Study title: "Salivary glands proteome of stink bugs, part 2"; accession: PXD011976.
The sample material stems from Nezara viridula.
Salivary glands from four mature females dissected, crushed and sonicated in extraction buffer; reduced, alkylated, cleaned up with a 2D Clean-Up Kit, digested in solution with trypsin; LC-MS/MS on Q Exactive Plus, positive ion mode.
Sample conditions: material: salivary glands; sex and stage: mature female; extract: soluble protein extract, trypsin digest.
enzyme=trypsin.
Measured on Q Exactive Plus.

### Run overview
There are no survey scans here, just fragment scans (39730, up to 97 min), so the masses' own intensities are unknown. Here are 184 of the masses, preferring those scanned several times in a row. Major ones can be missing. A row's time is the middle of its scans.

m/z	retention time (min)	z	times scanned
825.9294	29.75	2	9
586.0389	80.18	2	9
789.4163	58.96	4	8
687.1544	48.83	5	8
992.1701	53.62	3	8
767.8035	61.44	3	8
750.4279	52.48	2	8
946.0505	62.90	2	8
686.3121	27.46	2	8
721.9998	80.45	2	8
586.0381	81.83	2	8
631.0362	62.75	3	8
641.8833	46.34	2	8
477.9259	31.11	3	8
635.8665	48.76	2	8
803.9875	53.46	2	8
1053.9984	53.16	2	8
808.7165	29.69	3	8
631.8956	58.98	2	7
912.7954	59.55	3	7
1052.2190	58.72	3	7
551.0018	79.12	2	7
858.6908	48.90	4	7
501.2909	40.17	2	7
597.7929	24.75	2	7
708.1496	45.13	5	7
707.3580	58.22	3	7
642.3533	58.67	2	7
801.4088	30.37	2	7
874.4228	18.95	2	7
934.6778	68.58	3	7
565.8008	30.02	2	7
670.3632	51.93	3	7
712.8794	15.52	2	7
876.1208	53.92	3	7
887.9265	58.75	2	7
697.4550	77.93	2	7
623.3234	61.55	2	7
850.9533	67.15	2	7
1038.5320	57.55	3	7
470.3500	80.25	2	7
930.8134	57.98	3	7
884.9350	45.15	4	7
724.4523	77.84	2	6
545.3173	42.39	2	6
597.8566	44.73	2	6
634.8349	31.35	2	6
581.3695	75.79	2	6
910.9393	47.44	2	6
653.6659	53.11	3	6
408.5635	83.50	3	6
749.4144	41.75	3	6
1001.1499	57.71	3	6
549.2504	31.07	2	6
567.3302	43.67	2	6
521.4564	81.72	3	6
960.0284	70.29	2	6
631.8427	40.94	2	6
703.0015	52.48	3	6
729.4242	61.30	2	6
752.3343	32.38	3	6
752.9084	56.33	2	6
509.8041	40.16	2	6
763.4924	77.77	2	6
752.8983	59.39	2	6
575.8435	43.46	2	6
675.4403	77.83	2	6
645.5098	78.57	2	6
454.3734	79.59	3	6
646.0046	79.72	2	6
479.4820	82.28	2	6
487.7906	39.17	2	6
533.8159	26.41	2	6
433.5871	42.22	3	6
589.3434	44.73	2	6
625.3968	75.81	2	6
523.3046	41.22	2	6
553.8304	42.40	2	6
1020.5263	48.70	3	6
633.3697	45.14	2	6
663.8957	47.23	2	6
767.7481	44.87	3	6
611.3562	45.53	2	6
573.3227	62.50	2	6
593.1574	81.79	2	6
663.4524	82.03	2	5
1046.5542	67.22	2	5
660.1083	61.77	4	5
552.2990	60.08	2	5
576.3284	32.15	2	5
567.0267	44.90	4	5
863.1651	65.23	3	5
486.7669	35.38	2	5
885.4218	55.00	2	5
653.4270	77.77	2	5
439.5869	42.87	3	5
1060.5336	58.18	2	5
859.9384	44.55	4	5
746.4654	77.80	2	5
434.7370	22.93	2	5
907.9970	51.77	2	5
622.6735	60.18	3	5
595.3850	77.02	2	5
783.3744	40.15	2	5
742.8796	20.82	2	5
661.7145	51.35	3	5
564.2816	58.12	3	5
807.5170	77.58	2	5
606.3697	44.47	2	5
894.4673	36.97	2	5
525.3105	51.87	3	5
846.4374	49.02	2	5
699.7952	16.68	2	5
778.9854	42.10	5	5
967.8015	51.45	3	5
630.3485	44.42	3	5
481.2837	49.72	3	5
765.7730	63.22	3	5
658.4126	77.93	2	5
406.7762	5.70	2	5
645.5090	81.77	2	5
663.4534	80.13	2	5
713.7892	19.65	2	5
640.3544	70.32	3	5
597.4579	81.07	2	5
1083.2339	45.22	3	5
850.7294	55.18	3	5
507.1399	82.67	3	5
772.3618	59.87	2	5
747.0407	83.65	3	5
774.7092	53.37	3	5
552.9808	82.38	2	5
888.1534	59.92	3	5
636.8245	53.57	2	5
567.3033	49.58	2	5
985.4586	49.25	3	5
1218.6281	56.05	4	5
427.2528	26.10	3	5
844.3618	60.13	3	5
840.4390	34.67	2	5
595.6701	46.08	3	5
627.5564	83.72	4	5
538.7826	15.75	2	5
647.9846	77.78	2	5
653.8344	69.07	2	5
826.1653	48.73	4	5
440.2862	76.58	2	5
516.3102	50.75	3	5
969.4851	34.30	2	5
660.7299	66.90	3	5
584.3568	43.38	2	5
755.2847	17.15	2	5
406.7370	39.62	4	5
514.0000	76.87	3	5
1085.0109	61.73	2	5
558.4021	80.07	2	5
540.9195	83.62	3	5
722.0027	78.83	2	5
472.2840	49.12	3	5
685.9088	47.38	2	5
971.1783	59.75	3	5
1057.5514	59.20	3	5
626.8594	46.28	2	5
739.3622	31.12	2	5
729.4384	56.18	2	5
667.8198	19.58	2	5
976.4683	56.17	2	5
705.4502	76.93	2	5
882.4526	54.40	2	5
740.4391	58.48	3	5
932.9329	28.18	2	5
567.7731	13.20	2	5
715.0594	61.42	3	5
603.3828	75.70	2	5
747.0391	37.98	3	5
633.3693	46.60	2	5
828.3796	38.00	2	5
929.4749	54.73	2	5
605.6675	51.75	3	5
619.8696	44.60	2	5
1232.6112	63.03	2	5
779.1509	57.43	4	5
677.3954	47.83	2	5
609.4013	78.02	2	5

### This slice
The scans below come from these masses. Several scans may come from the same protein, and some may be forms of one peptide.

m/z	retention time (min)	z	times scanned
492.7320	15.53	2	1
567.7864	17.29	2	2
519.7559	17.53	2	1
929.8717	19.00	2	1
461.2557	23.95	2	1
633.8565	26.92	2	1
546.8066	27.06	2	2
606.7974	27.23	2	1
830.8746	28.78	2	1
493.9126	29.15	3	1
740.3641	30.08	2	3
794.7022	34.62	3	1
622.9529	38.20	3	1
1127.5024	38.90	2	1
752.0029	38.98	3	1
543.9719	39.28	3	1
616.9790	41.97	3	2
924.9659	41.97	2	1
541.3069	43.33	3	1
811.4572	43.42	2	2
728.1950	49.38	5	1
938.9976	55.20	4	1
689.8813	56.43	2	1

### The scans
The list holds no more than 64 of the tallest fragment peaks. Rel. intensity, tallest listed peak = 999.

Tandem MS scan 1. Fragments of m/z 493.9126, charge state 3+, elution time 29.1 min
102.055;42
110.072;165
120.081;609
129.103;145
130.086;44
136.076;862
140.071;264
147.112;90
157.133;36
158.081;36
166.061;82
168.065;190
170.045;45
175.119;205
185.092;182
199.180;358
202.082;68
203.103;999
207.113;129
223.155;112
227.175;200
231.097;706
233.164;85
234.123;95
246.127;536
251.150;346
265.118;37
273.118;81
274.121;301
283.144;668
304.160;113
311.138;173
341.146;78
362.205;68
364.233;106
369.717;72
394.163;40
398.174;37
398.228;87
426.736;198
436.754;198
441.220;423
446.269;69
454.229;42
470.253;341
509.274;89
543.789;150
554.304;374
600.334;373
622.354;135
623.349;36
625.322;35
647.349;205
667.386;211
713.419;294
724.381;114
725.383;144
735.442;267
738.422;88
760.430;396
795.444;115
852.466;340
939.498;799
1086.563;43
Possible identities:
- TEYFSGGALIHER [almost certain]
From: Peptidase S1 domain-containing protein (NEZAVI_LOCUS7590, A0A9P0H925)
Marked peaks:
ion	m/z
Imm-E	102.055
Imm-H	110.072
Imm-F	120.081
Imm-Y	136.076
y1	175.119
int. LI-CO	199.180
int. SGG	202.082
a2	203.103
int. IH-CO	223.155
int. LI	227.175
b2	231.097
int. IH	251.150
int. SGGA	273.118
int. YF-CO	283.144
y2	304.160
int. YF	311.138
int. LIH	364.233
y6(2+)	369.717
b3	394.163
int. YFS	398.174
y7(2+)	398.228
y8(2+)	426.736
y3	441.220
y9(2+)	470.253
y10(2+)	543.789
y4	554.304
y11(2+)	625.322
y5	667.386
y6	738.422
y7	795.444
y8	852.466
y9	939.498
y10	1086.563

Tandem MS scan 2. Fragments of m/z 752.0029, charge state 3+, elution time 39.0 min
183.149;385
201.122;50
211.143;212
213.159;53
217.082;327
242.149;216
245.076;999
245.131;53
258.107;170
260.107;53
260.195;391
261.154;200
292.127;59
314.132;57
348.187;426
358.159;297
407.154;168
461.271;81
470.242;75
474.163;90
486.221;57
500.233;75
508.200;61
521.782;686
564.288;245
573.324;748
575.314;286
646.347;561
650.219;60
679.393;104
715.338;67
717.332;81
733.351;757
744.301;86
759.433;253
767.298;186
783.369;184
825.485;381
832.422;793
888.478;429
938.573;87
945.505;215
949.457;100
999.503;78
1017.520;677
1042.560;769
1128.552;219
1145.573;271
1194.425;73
Possible identities:
- SGFDTC[Carbamidomethyl]VGDEGSPLVC[Carbamidomethyl]PTDLK [almost certain]
From: Peptidase S1 domain-containing protein (NEZAVI_LOCUS7590, A0A9P0H925)
Marked peaks:
ion	m/z
y2	260.195
b3	292.127
int. PTD	314.132
b4	407.154
int. PLVC[Carbamidomethyl]	470.242
int. C[Carbamidomethyl]PTD	474.163
b5	508.200
y9(2+)	521.782
y5	573.324
b6-H2O	650.219
y6-H2O	715.338
y6	733.351
b7	767.298
y7	832.422
y8	945.505
y9	1042.560
b12-H2O	1194.425

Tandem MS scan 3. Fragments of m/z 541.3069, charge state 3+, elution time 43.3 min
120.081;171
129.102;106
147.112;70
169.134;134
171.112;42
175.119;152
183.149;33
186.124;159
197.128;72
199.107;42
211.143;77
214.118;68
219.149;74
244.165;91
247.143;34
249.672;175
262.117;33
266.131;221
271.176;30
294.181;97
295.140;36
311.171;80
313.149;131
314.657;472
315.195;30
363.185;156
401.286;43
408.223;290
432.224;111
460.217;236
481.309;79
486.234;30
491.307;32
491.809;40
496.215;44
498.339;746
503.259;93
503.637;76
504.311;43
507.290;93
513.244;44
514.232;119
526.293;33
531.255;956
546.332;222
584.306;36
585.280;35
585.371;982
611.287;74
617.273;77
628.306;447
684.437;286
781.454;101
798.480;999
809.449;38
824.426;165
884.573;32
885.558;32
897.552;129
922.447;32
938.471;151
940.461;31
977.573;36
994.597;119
Possible identities:
- PTNFAPPVNVSPLIR [almost certain]
From: ATP synthase F(0) complex subunit e, mitochondrial (NEZAVI_LOCUS7869, A0A9P0MHG3)
Marked peaks:
ion	m/z
Imm-F	120.081
int. PV-CO	169.134
a2	171.112
y1	175.119
int. PL-CO	183.149
int. VN-CO	186.124
int. PV	197.128
b2	199.107
int. PL	211.143
int. VN	214.118
y4(2+)	249.672
int. NF	262.117
y2-NH3	271.176
int. PPV	294.181
b3-H2O	295.140
int. PVN	311.171
b3	313.149
y3	401.286
int. PPVN	408.223
a4	432.224
b4	460.217
y4-NH3	481.309
y4	498.339
a5	503.259
int. PPVNV	507.290
b5-H2O	513.244
b5-NH3	514.232
b5	531.255
y10(2+)	546.332
y5	585.371
b6-NH3	611.287
b6	628.306
y6	684.437
y7-NH3	781.454
y7	798.480
b8	824.426
y8	897.552
b9	938.471
y9-NH3	977.573
y9	994.597

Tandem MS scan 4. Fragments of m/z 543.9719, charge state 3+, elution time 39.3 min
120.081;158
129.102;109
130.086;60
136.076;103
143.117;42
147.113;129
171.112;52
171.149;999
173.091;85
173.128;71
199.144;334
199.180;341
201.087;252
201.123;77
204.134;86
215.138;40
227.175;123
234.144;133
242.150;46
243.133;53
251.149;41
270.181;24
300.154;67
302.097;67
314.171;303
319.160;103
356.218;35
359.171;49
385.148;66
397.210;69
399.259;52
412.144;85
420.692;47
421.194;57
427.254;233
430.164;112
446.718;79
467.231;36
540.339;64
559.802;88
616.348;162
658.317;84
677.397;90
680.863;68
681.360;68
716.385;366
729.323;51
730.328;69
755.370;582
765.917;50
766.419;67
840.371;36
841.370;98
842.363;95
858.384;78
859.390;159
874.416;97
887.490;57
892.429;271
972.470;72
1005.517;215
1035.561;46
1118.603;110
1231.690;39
Possible identities:
- VVAEIILHPNFYSK [almost certain]
From: Peptidase S1 domain-containing protein (NEZAVI_LOCUS7590, A0A9P0H925)
Marked peaks:
ion	m/z
Imm-F	120.081
y1-H2O	129.102
y1-NH3	130.086
Imm-Y	136.076
int. VA-CO	143.117
y1	147.113
int. VA	171.112
a2	171.149
int. AE-CO	173.091
b2	199.144
int. II-CO	199.180
int. AE	201.087
int. EI-CO	215.138
int. II	227.175
y2	234.144
int. EI	243.133
int. LH	251.149
b3	270.181
int. VAE	300.154
int. AEI	314.171
int. EII	356.218
int. PNF	359.171
y3	397.210
int. AEII	427.254
y7(2+)	446.718
y9(2+)	559.802
y10(2+)	616.348
y5	658.317
y11(2+)	680.863
y11(2+)+i	681.360
y12(2+)	716.385
y6	755.370
y13(2+)	765.917
y13(2+)+i	766.419
y7-H2O	874.416
y7	892.429
y8	1005.517
y9	1118.603
y10	1231.690

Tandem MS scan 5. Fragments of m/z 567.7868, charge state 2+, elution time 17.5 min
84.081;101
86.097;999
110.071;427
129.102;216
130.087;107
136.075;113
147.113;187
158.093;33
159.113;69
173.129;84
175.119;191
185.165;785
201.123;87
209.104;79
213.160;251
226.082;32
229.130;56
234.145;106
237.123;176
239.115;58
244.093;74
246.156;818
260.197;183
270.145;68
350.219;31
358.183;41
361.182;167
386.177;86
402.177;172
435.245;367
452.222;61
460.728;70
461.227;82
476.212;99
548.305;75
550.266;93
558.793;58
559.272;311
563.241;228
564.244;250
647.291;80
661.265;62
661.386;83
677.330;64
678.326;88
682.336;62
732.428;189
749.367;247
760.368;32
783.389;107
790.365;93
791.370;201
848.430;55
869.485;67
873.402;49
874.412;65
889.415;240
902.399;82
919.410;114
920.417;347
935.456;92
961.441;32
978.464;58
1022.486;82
Possible identities:
- RNDNFIEAR [highly likely]
From: Peptidase S1 domain-containing protein (NEZAVI_LOCUS7590, A0A9P0H925)
Marked peaks:
ion	m/z
Imm-L/I	86.097
y1-NH3	158.093
y1	175.119
y2-NH3	229.130
y2	246.156
a3	358.183
b3	386.177
precursor-NH3(2+)	559.272
b5	647.291
b6	760.368
b7	889.415
y8-NH3	961.441
y8	978.464

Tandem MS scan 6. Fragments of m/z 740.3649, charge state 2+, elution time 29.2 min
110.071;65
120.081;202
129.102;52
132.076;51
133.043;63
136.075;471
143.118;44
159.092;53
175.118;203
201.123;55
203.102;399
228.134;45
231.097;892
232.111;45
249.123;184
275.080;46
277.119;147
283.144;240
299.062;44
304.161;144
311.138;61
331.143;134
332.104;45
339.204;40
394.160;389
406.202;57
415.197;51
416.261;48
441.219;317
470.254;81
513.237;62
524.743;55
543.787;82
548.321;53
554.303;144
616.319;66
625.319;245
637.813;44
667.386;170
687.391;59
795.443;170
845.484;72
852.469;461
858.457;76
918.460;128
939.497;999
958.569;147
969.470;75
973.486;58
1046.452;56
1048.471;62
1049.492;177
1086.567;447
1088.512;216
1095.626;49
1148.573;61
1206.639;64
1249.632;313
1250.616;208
Same neutral mass as scan 1, in a different charge state and at about the same time. The peaks in common include that scan's y5, y7, y8, y9, y9(2+), y10, y10(2+) and y11(2+).
Possible identities:
- TEYFSGGALIHER [almost certain]
From: Peptidase S1 domain-containing protein (NEZAVI_LOCUS7590, A0A9P0H925)
Marked peaks:
ion	m/z
Imm-H	110.071
Imm-F	120.081
Imm-Y	136.075
y1	175.118
a2	203.102
b2	231.097
int. YF-CO	283.144
y2	304.161
int. YF	311.138
b3	394.160
y3	441.219
y9(2+)	470.254
y10(2+)	543.787
y4	554.303
y11-H2O(2+)	616.319
y11(2+)	625.319
y5	667.386
y7	795.443
y8	852.469
y9	939.497
y10	1086.567
y11	1249.632

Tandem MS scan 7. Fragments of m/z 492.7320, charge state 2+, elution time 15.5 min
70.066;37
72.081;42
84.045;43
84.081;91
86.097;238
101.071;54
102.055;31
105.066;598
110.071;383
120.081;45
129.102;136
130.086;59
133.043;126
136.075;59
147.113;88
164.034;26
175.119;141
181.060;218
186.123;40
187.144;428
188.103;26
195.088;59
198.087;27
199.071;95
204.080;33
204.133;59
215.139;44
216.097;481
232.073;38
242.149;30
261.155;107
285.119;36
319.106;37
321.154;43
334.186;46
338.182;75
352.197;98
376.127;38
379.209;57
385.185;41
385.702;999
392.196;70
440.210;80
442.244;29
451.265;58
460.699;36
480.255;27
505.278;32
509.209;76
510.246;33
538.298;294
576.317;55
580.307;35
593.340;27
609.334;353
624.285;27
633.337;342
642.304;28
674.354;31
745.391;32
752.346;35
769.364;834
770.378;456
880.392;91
Possible identities:
- SQC[Carbamidomethyl]ASLYR [almost certain]
From: Peptidase S1 domain-containing protein (NEZAVI_LOCUS7590, A0A9P0H925)
Marked peaks:
ion	m/z
Imm-Q-NH3	84.045
Imm-L/I	86.097
Imm-Q	101.071
Imm-C(cam)	133.043
Imm-Y	136.075
y1	175.119
a2	188.103
b2-H2O	198.087
b2-NH3	199.071
b2	216.097
int. C[Carbamidomethyl]AS	319.106
y2-NH3	321.154
y2	338.182
b3	376.127
y6(2+)	385.185
y7-H2O(2+)	440.210
y3	451.265
y4	538.298
y5	609.334
y6	769.364
y7-NH3	880.392

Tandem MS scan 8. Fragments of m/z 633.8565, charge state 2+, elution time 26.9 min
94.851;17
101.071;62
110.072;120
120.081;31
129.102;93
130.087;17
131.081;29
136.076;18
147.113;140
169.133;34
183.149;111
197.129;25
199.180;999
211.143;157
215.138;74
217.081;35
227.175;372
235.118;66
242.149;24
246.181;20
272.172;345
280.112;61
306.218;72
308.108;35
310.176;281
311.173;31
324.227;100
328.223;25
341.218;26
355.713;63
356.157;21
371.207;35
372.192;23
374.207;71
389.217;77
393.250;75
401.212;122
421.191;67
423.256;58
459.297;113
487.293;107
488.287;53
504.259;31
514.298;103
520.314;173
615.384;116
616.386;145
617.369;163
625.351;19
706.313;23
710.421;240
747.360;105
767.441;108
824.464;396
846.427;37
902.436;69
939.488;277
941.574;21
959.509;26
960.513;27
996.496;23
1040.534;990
Possible identities:
- IITDGGPVIEPR [almost certain]
From: Peptidase S1 domain-containing protein (NEZAVI_LOCUS7590, A0A9P0H925)
Marked peaks:
ion	m/z
int. PV-CO	169.133
int. PV	197.129
a2	199.180
int. IT	215.138
int. TD	217.081
b2	227.175
y2	272.172
int. GGPV	311.173
b3	328.223
y6(2+)	355.713
y3	401.212
y4	514.298
y6	710.421
y7	767.441
y8	824.464
y9	939.488
y10	1040.534
Probably mixed in: C[Carbamidomethyl]FIVGADNVGSK, charge 2, m/z 633.81; its peaks: y1 147.113, b2 308.108, b3 421.191, y8 747.360, y9 846.427, y10 959.509

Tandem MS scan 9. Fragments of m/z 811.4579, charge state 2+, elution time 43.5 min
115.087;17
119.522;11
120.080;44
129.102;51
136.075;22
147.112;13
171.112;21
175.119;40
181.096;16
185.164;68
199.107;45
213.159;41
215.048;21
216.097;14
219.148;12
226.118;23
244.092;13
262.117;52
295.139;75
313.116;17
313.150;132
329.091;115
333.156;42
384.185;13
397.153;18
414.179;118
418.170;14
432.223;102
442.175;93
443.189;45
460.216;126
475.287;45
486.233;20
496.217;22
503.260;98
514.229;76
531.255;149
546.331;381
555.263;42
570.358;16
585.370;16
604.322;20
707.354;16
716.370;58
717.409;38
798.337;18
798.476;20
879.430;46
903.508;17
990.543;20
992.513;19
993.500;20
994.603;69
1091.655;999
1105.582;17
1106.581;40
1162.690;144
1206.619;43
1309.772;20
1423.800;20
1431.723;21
Same neutral mass as scan 3, at another charge and at about the same time. The peaks in common include scan 3's b3, b4, b5, y1, y5, y7, y9 and y10(2+).
Possible identities:
- PTNFAPPVNVSPLIR [almost certain]
From: ATP synthase F(0) complex subunit e, mitochondrial (NEZAVI_LOCUS7869, A0A9P0MHG3)
Marked peaks:
ion	m/z
Imm-F	120.080
a2	171.112
y1	175.119
b2-H2O	181.096
b2	199.107
int. TN	216.097
int. NF	262.117
b3-H2O	295.139
b3	313.150
int. NFA	333.156
a4	432.223
b4-NH3	443.189
b4	460.216
a5	503.260
b5-NH3	514.229
b5	531.255
y10(2+)	546.331
y5	585.370
b7-H2O	707.354
y7	798.476
y9	994.603
y10	1091.655
y11	1162.690
y13	1423.800

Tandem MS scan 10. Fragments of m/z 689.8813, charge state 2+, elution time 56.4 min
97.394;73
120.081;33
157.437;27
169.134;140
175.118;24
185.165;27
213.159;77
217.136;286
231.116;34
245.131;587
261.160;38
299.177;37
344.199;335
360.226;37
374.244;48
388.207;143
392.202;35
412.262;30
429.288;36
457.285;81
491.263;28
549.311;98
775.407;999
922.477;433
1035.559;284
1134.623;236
Possible identities:
- LMVLFPEGGFLR [almost certain]
From: Phospholipid/glycerol acyltransferase domain-containing protein (NEZAVI_LOCUS10568, A0A9P0MQU5)
Marked peaks:
ion	m/z
Imm-F	120.081
y1	175.118
int. VL-CO	185.165
int. VL	213.159
a2	217.136
int. MV	231.116
b2	245.131
int. LF	261.160
b3	344.199
int. VLF	360.226
y7(2+)	388.207
a4	429.288
b4	457.285
y5	549.311
y7	775.407
y8	922.477
y9	1035.559
y10	1134.623

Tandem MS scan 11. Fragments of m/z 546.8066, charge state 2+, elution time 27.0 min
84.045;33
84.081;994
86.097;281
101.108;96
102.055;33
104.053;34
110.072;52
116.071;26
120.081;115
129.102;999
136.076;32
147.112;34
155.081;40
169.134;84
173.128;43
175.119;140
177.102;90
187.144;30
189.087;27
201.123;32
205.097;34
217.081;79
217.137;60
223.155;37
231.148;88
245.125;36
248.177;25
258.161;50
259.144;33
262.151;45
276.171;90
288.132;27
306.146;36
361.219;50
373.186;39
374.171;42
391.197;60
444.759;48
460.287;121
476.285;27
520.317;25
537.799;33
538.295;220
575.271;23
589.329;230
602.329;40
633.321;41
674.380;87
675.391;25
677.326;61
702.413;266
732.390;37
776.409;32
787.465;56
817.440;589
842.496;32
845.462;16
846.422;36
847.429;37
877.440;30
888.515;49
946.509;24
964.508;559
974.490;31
Possible identities:
- KFDIEVVSR [almost certain]
From: Peptidase S1 domain-containing protein (NEZAVI_LOCUS7590, A0A9P0H925)
Marked peaks:
ion	m/z
Imm-E-H2O	84.045
Imm-K-NH3	84.081
Imm-L/I	86.097
a1	101.108
Imm-E	102.055
Imm-F	120.081
y1	175.119
y2-NH3	245.125
a2	248.177
b2-H2O	258.161
b2-NH3	259.144
y2	262.151
b2	276.171
y3	361.219
b3-H2O	373.186
b3-NH3	374.171
b3	391.197
y4	460.287
precursor-H2O(2+)	537.799
precursor-NH3(2+)	538.295
y5	589.329
b5	633.321
y6	702.413
b6	732.390
y7	817.440
y8	964.508

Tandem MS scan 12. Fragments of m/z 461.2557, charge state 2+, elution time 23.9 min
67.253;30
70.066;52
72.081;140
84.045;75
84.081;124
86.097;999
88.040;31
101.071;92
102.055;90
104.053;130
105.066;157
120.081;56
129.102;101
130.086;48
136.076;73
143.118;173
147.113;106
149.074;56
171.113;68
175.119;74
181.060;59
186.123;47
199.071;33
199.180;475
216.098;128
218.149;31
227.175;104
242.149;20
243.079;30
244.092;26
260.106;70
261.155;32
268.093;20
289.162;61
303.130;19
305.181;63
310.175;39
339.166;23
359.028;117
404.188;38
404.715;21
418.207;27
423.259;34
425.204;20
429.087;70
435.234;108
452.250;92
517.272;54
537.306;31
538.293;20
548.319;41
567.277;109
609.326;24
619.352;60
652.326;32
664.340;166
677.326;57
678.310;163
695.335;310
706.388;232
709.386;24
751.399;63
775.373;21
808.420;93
Possible identities:
- AVVDYLNK [more likely than not]
From: Peptidase M20 dimerisation domain-containing protein (NEZAVI_LOCUS1891, A0A9P0E5X9), if the peptide is right
Marked peaks:
ion	m/z
Imm-V	72.081
Imm-K-NH3	84.081
Imm-L/I	86.097
Imm-D	88.040
y1-H2O	129.102
y1-NH3	130.086
Imm-Y	136.076
a2	143.118
y1	147.113
b2	171.113
y2	261.155
precursor-H2O(2+)	452.250
y4	537.306
y5	652.326
y6	751.399

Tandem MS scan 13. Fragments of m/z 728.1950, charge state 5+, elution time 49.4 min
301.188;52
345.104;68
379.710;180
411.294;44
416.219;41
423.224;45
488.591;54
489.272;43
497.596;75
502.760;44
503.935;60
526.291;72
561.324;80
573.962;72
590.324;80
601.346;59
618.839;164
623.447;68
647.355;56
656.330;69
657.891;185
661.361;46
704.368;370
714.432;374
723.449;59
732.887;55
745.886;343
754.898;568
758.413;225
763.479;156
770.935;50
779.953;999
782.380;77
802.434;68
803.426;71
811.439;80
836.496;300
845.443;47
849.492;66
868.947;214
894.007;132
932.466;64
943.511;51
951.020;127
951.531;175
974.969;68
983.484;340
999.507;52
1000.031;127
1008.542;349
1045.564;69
Possible identities: unknown

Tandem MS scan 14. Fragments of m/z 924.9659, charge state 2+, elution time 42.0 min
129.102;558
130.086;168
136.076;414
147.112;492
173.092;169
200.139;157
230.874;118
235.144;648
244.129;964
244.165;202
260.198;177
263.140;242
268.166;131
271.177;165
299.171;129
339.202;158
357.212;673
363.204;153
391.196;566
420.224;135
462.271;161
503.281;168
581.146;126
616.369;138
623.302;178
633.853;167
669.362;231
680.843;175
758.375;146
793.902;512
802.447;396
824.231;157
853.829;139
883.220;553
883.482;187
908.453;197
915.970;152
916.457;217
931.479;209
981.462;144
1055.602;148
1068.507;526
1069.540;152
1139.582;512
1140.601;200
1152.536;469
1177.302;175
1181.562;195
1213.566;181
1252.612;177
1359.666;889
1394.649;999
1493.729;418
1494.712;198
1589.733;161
Possible identities:
- VYAGVGYAHEWIENIK [almost certain]
From: Peptidase S1 domain-containing protein (NEZAVI_LOCUS7590, A0A9P0H925)
Marked peaks:
ion	m/z
y1-H2O	129.102
y1-NH3	130.086
Imm-Y	136.076
y1	147.112
a2	235.144
y2	260.198
b2	263.140
y3-NH3	357.212
a4	363.204
b4	391.196
y4	503.281
y5	616.369
y13(2+)	758.375
y14(2+)	793.902
y6	802.447
precursor-H2O(2+)	915.970
precursor-NH3(2+)	916.457
y7	931.479
y9	1139.582
y11	1359.666
b14	1589.733

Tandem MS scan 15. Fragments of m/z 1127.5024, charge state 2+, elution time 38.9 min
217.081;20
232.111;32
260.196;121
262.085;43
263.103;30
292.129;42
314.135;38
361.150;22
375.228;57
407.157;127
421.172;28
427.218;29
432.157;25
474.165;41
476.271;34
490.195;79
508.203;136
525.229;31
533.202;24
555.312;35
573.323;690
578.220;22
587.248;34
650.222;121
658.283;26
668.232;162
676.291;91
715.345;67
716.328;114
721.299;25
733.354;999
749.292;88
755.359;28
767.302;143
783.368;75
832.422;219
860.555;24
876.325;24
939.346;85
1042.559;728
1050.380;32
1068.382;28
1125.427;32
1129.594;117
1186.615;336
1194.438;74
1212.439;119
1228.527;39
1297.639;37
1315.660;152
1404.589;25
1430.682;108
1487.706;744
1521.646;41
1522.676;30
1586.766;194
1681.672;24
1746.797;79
Same neutral mass as scan 2, at another charge and at about the same time. The peaks in common include that scan's b4, b5, b7, y2, y5, y6, y7 and y9.
Possible identities:
- SGFDTC[Carbamidomethyl]VGDEGSPLVC[Carbamidomethyl]PTDLK [almost certain]
From: Peptidase S1 domain-containing protein (NEZAVI_LOCUS7590, A0A9P0H925)
Marked peaks:
ion	m/z
int. DT	217.081
y2	260.196
int. TC[Carbamidomethyl]	262.085
int. FD	263.103
b3	292.129
int. PTD	314.135
int. TC[Carbamidomethyl]V	361.150
y3	375.228
b4	407.157
int. GFDT	421.172
int. PTDL	427.218
int. C[Carbamidomethyl]VGD	432.157
int. C[Carbamidomethyl]PTD	474.165
y4	476.271
b5-H2O	490.195
b5	508.203
y5-H2O	555.312
y5	573.323
b6-H2O	650.222
b6	668.232
y6-H2O	715.345
y6-NH3	716.328
y6	733.354
b7-H2O	749.292
b7	767.302
y7	832.422
b9	939.346
y9	1042.559
b10-H2O	1050.380
b10	1068.382
b11	1125.427
y10	1129.594
y11	1186.615
b12-H2O	1194.438
b12	1212.439
y12-H2O	1297.639
y12	1315.660
b14-H2O	1404.589
y13	1430.682
y14	1487.706
b15	1521.646
y15	1586.766
b16	1681.672
y16	1746.797

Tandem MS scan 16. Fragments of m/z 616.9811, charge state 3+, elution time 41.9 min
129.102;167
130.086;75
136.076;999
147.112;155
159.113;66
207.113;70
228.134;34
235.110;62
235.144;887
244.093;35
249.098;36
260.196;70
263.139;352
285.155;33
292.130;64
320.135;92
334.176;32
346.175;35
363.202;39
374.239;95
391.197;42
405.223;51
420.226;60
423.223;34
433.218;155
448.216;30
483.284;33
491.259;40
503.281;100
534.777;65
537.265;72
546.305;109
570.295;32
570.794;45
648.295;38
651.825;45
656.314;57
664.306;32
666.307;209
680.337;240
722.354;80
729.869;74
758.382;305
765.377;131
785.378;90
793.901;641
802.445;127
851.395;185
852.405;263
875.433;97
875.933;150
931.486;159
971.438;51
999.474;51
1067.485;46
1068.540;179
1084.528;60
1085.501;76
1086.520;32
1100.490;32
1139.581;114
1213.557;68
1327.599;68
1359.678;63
Same neutral mass as scan 14, in a different charge state and at about the same time. The peaks in common include that scan's y2, y4, y6, y7, y9, y11, y13(2+) and y14(2+).
Possible identities:
- VYAGVGYAHEWIENIK [almost certain]
From: Peptidase S1 domain-containing protein (NEZAVI_LOCUS7590, A0A9P0H925)
Marked peaks:
ion	m/z
y1-H2O	129.102
y1-NH3	130.086
Imm-Y	136.076
y1	147.112
int. NI	228.134
a2	235.144
int. EN	244.093
y2	260.196
b2	263.139
int. AGVG	285.155
int. YAG	292.130
b3	334.176
a4	363.202
y3	374.239
b4	391.197
y4	503.281
y8(2+)	534.777
y9(2+)	570.295
y9(2+)+i	570.794
y10(2+)	651.825
y11(2+)	680.337
y12(2+)	729.869
y13(2+)	758.382
y14(2+)	793.901
y6	802.445
y15(2+)	875.433
y15(2+)+i	875.933
y7	931.486
y8	1068.540
y9	1139.581
y11	1359.678

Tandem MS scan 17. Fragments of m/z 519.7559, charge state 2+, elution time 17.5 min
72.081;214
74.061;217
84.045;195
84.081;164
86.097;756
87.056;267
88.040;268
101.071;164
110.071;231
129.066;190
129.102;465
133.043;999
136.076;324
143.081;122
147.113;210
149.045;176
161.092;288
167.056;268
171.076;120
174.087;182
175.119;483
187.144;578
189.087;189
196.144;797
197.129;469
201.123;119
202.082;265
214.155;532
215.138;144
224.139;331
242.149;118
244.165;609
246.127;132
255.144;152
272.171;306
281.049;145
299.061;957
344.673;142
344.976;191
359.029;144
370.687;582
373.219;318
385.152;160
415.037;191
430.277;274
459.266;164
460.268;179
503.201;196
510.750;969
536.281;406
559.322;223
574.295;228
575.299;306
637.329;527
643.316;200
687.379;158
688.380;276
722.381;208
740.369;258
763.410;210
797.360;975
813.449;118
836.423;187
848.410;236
Possible identities:
- NSNYEAAIR as its M+1 isotope [highly likely]
From: Peptidase M20 dimerisation domain-containing protein (NEZAVI_LOCUS1891, A0A9P0E5X9)
Marked peaks:
ion	m/z
Imm-E-H2O	84.045
Imm-L/I	86.097
a1	87.056
Imm-Y	136.076
a2	174.087
y1	175.119
b2	202.082
y4	430.277
y5	559.322
y6	722.381
y7	836.423

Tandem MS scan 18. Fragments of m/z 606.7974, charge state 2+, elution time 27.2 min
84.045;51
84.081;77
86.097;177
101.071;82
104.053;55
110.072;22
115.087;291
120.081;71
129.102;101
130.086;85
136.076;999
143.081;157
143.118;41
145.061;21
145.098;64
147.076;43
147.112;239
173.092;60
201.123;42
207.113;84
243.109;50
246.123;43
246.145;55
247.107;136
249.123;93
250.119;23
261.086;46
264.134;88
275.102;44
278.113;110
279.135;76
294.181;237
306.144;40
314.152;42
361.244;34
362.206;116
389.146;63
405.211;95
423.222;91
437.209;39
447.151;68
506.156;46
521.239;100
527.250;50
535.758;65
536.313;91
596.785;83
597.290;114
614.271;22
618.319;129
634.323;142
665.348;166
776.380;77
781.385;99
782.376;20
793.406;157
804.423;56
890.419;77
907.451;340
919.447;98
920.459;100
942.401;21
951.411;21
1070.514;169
Possible identities:
- AAYNQELEFK [almost certain]
From: Uncharacterized protein (NEZAVI_LOCUS1047, A0A9P0E783)
Marked peaks:
ion	m/z
Imm-E-H2O	84.045
Imm-K-NH3	84.081
Imm-L/I	86.097
Imm-Q	101.071
a2	115.087
Imm-F	120.081
y1-H2O	129.102
y1-NH3	130.086
Imm-Y	136.076
b2	143.081
y1	147.112
int. NQ	243.109
int. YN-CO	250.119
int. YN	278.113
y2	294.181
b3	306.144
y3-H2O	405.211
y3	423.222
y8-NH3(2+)	527.250
y8(2+)	535.758
y5	665.348
y6-NH3	776.380
y6	793.406
y7-NH3	890.419
y7	907.451
y8	1070.514

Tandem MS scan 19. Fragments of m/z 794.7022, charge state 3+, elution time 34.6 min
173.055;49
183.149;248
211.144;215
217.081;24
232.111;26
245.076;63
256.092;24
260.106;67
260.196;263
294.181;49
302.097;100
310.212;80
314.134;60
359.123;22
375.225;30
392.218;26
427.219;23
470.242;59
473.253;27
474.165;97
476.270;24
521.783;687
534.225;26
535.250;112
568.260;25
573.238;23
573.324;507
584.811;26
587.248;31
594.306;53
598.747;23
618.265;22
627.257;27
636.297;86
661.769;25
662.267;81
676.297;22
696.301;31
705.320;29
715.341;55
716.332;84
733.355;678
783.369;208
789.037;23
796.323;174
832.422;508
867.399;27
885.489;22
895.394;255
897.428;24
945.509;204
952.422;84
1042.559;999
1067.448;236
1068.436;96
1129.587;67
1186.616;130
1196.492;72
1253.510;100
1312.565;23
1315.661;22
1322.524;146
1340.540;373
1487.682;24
Against scan 15, the neutral mass is about 128.09 Da heavier. Shared peaks include that scan's y4, y5, y6, y7, y9, y10, y11 and y12. Moved by the same mass: that scan's b4 to 535.250 (b5 here), b5 to 636.297 (b6 here), b6 to 796.323 (b7 here), b7 to 895.394 (b8 here), b9 to 1067.448 (b10 here).
Possible identities:
- KSGFDTC[Carbamidomethyl]VGDEGSPLVC[Carbamidomethyl]PTDLK [almost certain]
From: Peptidase S1 domain-containing protein (NEZAVI_LOCUS7590, A0A9P0H925)
Marked peaks:
ion	m/z
int. GD	173.055
int. PL-CO	183.149
int. PL	211.144
int. DT	217.081
int. C[Carbamidomethyl]V-CO	232.111
int. DE	245.076
int. C[Carbamidomethyl]V	260.106
y2	260.196
int. GDE	302.097
int. PLV	310.212
int. PTD	314.134
y3	375.225
int. PTDL	427.219
int. PLVC[Carbamidomethyl]	470.242
y8(2+)	473.253
int. C[Carbamidomethyl]PTD	474.165
y4	476.270
y9(2+)	521.783
b10(2+)	534.225
b5	535.250
y5	573.324
y11-H2O(2+)	584.811
b11(2+)	598.747
b12(2+)	627.257
b6	636.297
b13-H2O(2+)	661.769
b13-NH3(2+)	662.267
y6-H2O	715.341
y6-NH3	716.332
y6	733.355
b7	796.323
y7	832.422
a8	867.399
b8	895.394
y8	945.509
b9	952.422
y9	1042.559
b10	1067.448
y10	1129.587
y11	1186.616
b11	1196.492
b12	1253.510
y12	1315.661
b13-H2O	1322.524
b13	1340.540

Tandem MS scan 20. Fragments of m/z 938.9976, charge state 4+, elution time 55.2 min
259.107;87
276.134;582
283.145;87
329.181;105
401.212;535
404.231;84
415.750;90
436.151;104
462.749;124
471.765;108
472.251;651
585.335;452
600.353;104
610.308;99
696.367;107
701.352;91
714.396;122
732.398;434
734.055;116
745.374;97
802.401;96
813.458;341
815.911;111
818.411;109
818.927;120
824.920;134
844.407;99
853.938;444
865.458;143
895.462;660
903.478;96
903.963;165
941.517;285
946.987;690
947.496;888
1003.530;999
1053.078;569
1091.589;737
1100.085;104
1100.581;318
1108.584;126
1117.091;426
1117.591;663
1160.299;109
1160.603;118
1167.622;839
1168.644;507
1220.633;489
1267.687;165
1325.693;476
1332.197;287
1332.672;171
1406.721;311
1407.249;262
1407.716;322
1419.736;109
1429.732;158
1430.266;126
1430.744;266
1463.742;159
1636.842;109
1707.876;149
Possible identities:
- FQKPVNVQYDSLTQVISVAATDKEPVYFLAPER [almost certain]
From: Uncharacterized protein (NEZAVI_LOCUS1047, A0A9P0E783)
Marked peaks:
ion	m/z
b2-NH3	259.107
b2	276.134
int. TQV	329.181
y3	401.212
b3	404.231
b8-NH3(2+)	462.749
y4	472.251
y5	585.335
b5	600.353
b10(2+)	610.308
b12-H2O(2+)	701.352
b6	714.396
y6	732.398
b7	813.458
b14-H2O(2+)	815.911
y14(2+)	818.411
b14(2+)	824.920
y15(2+)	853.938
b15-H2O(2+)	865.458
y7	895.462
y16(2+)	903.478
b8	941.517
y17(2+)	946.987
y17(2+)+i	947.496
y18(2+)	1003.530
y19(2+)	1053.078
y9	1091.589
y20-NH3(2+)	1108.584
y20(2+)	1117.091
y20(2+)+i	1117.591
y21(2+)	1167.622
y10	1220.633
y23(2+)	1267.687
y25(2+)	1406.721
b12	1419.736
b26(2+)	1429.732
y12	1463.742

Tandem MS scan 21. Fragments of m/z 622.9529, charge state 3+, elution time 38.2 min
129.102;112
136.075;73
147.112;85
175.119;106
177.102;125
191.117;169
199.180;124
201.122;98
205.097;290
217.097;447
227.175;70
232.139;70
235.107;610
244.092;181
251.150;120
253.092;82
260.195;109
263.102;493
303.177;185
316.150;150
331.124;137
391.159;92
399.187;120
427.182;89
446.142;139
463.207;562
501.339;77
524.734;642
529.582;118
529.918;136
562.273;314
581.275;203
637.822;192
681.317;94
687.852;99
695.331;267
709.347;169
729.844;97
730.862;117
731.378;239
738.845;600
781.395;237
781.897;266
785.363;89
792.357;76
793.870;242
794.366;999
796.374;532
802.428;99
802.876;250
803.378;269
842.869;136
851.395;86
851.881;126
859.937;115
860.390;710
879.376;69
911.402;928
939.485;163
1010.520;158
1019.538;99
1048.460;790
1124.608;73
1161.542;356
Possible identities:
- FDQSDILHDSFVC[Carbamidomethyl]AGR [almost certain]
From: Peptidase S1 domain-containing protein (NEZAVI_LOCUS7590, A0A9P0H925)
Marked peaks:
ion	m/z
y1	175.119
int. IL-CO	199.180
int. IL	227.175
y2	232.139
a2	235.107
int. DQ	244.092
int. LH	251.150
int. HD	253.092
b2	263.102
y3	303.177
int. SDI	316.150
int. DQS	331.124
b3	391.159
y4	463.207
y9(2+)	524.734
y5	562.273
y10(2+)	581.275
y11(2+)	637.822
y12(2+)	695.331
y6	709.347
y13-H2O(2+)	729.844
y13(2+)	738.845
y14-H2O(2+)	793.870
y14-NH3(2+)	794.366
y7	796.374
y14(2+)	802.876
y14(2+)+i	803.378
y15-NH3(2+)	851.881
y15(2+)	860.390
y8	911.402
y9	1048.460
y10	1161.542
Probably mixed in: FGVTSSYLAHADDLQIK, charge 3, m/z 622.32; its peaks: y1 147.112, b2 205.097, y2 260.195, y4 501.339, y7 802.428, y8 939.485, y9 1010.520

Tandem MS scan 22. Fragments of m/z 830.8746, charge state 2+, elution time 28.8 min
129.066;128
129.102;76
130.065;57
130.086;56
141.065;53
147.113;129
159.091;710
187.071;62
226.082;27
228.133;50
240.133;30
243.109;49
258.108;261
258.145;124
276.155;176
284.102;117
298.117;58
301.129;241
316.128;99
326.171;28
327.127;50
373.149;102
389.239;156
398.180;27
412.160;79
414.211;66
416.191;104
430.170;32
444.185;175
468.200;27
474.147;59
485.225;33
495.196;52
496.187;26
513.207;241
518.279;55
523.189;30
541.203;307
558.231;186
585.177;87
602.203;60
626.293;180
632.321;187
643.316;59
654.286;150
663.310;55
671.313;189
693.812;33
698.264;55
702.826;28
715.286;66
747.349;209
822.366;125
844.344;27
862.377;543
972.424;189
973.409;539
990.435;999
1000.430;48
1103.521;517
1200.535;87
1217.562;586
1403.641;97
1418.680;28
Possible identities:
- AGEWNIQDDNEIEK [almost certain]
From: Peptidase S1 domain-containing protein (NEZAVI_LOCUS7590, A0A9P0H925)
Marked peaks:
ion	m/z
b2	129.066
y1-H2O	129.102
y1-NH3	130.086
y1	147.113
Imm-W	159.091
int. GE	187.071
int. NI	228.133
b3	258.108
y2-H2O	258.145
y2	276.155
int. EW-H2O	298.117
int. WN	301.129
int. EW	316.128
int. GEW	373.149
y3	389.239
int. EWN-H2O	412.160
int. WNI	414.211
a4	416.191
int. EWN	430.170
b4	444.185
int. DDNE	474.147
y4	518.279
b5-NH3	541.203
b5	558.231
y5	632.321
a6	643.316
b6-NH3	654.286
b6	671.313
y11-NH3(2+)	693.812
y6	747.349
precursor-NH3(2+)	822.366
y7	862.377
y8-H2O	972.424
y8-NH3	973.409
y8	990.435
y9	1103.521
y10-NH3	1200.535
y10	1217.562
y11	1403.641

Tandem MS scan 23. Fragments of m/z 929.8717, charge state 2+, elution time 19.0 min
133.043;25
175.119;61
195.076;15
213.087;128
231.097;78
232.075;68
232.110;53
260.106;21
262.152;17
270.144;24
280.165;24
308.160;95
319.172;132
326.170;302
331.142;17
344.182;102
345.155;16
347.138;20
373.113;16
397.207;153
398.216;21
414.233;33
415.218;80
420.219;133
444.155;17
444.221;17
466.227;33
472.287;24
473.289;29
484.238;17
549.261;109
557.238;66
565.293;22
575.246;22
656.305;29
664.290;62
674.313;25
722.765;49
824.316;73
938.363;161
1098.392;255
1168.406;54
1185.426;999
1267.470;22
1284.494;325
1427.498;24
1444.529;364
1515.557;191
Possible identities:
- ETLAC[Carbamidomethyl]VSC[Carbamidomethyl]NC[Carbamidomethyl]DETGSR [almost certain]
From: Uncharacterized protein (NEZAVI_LOCUS1047, A0A9P0E783)
Marked peaks:
ion	m/z
Imm-C(cam)	133.043
y1	175.119
b2-H2O	213.087
b2	231.097
int. AC[Carbamidomethyl]	232.075
int. C[Carbamidomethyl]V-CO	232.110
int. C[Carbamidomethyl]V	260.106
y2	262.152
y3	319.172
b3-H2O	326.170
int. AC[Carbamidomethyl]V	331.142
b3	344.182
int. C[Carbamidomethyl]VS	347.138
b4-H2O	397.207
b4	415.218
y4	420.219
y5	549.261
b5-H2O	557.238
b5	575.246
b6-H2O	656.305
y6	664.290
b6	674.313
y12(2+)	722.765
y7	824.316
y8	938.363
y9	1098.392
y10-NH3	1168.406
y10	1185.426
y11-NH3	1267.470
y11	1284.494
y12-NH3	1427.498
y12	1444.529
y13	1515.557

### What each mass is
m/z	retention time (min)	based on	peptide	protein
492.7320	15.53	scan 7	SQC[Carbamidomethyl]ASLYR	Peptidase S1 domain-containing protein (A0A9P0H925)
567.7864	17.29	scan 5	RNDNFIEAR	Peptidase S1 domain-containing protein (A0A9P0H925)
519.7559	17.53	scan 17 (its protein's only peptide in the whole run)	NSNYEAAIR as its M+1 isotope	Peptidase M20 dimerisation domain-containing protein (A0A9P0E5X9) (rests on one peptide)
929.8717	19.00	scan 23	ETLAC[Carbamidomethyl]VSC[Carbamidomethyl]NC[Carbamidomethyl]DETGSR	Uncharacterized protein (A0A9P0E783)
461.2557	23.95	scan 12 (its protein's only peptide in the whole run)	AVVDYLNK (uncertain)	Peptidase M20 dimerisation domain-containing protein (A0A9P0E5X9), if the peptide is right (rests on one peptide)
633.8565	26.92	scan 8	IITDGGPVIEPR	Peptidase S1 domain-containing protein (A0A9P0H925)
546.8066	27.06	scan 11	KFDIEVVSR	Peptidase S1 domain-containing protein (A0A9P0H925)
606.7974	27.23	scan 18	AAYNQELEFK	Uncharacterized protein (A0A9P0E783)
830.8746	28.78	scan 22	AGEWNIQDDNEIEK	Peptidase S1 domain-containing protein (A0A9P0H925)
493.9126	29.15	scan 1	TEYFSGGALIHER	Peptidase S1 domain-containing protein (A0A9P0H925)
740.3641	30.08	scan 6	TEYFSGGALIHER	Peptidase S1 domain-containing protein (A0A9P0H925)
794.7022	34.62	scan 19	KSGFDTC[Carbamidomethyl]VGDEGSPLVC[Carbamidomethyl]PTDLK	Peptidase S1 domain-containing protein (A0A9P0H925)
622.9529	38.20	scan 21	FDQSDILHDSFVC[Carbamidomethyl]AGR	Peptidase S1 domain-containing protein (A0A9P0H925)
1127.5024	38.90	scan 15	SGFDTC[Carbamidomethyl]VGDEGSPLVC[Carbamidomethyl]PTDLK	Peptidase S1 domain-containing protein (A0A9P0H925)
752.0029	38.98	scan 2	SGFDTC[Carbamidomethyl]VGDEGSPLVC[Carbamidomethyl]PTDLK	Peptidase S1 domain-containing protein (A0A9P0H925)
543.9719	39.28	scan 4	VVAEIILHPNFYSK	Peptidase S1 domain-containing protein (A0A9P0H925)
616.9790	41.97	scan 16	VYAGVGYAHEWIENIK	Peptidase S1 domain-containing protein (A0A9P0H925)
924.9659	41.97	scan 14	VYAGVGYAHEWIENIK	Peptidase S1 domain-containing protein (A0A9P0H925)
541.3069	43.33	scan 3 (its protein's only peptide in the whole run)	PTNFAPPVNVSPLIR	ATP synthase F(0) complex subunit e, mitochondrial (A0A9P0MHG3) (rests on one peptide)
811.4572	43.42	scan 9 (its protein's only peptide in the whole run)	PTNFAPPVNVSPLIR	ATP synthase F(0) complex subunit e, mitochondrial (A0A9P0MHG3) (rests on one peptide)
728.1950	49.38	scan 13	unlabelled	-
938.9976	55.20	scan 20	FQKPVNVQYDSLTQVISVAATDKEPVYFLAPER	Uncharacterized protein (A0A9P0E783)
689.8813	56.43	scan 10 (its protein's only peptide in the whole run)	LMVLFPEGGFLR	Phospholipid/glycerol acyltransferase domain-containing protein (A0A9P0MQU5) (rests on one peptide)

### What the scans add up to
- Scans 1, 2, 4, 5, 6, 7, 8, 11, 14, 15, 16, 19, 21 and 22: 11 peptides of Peptidase S1 domain-containing protein (NEZAVI_LOCUS7590, A0A9P0H925). These scans cover residues 48-59, 103-111, 146-158, 182-195, 200-213, 273-289, 293-330 and 355-370 of its 375 residues.
- Scans 18, 20 and 23: 3 peptides of Uncharacterized protein (NEZAVI_LOCUS1047, A0A9P0E783). These scans cover residues 133-148, 229-261 and 268-277 of its 356 residues.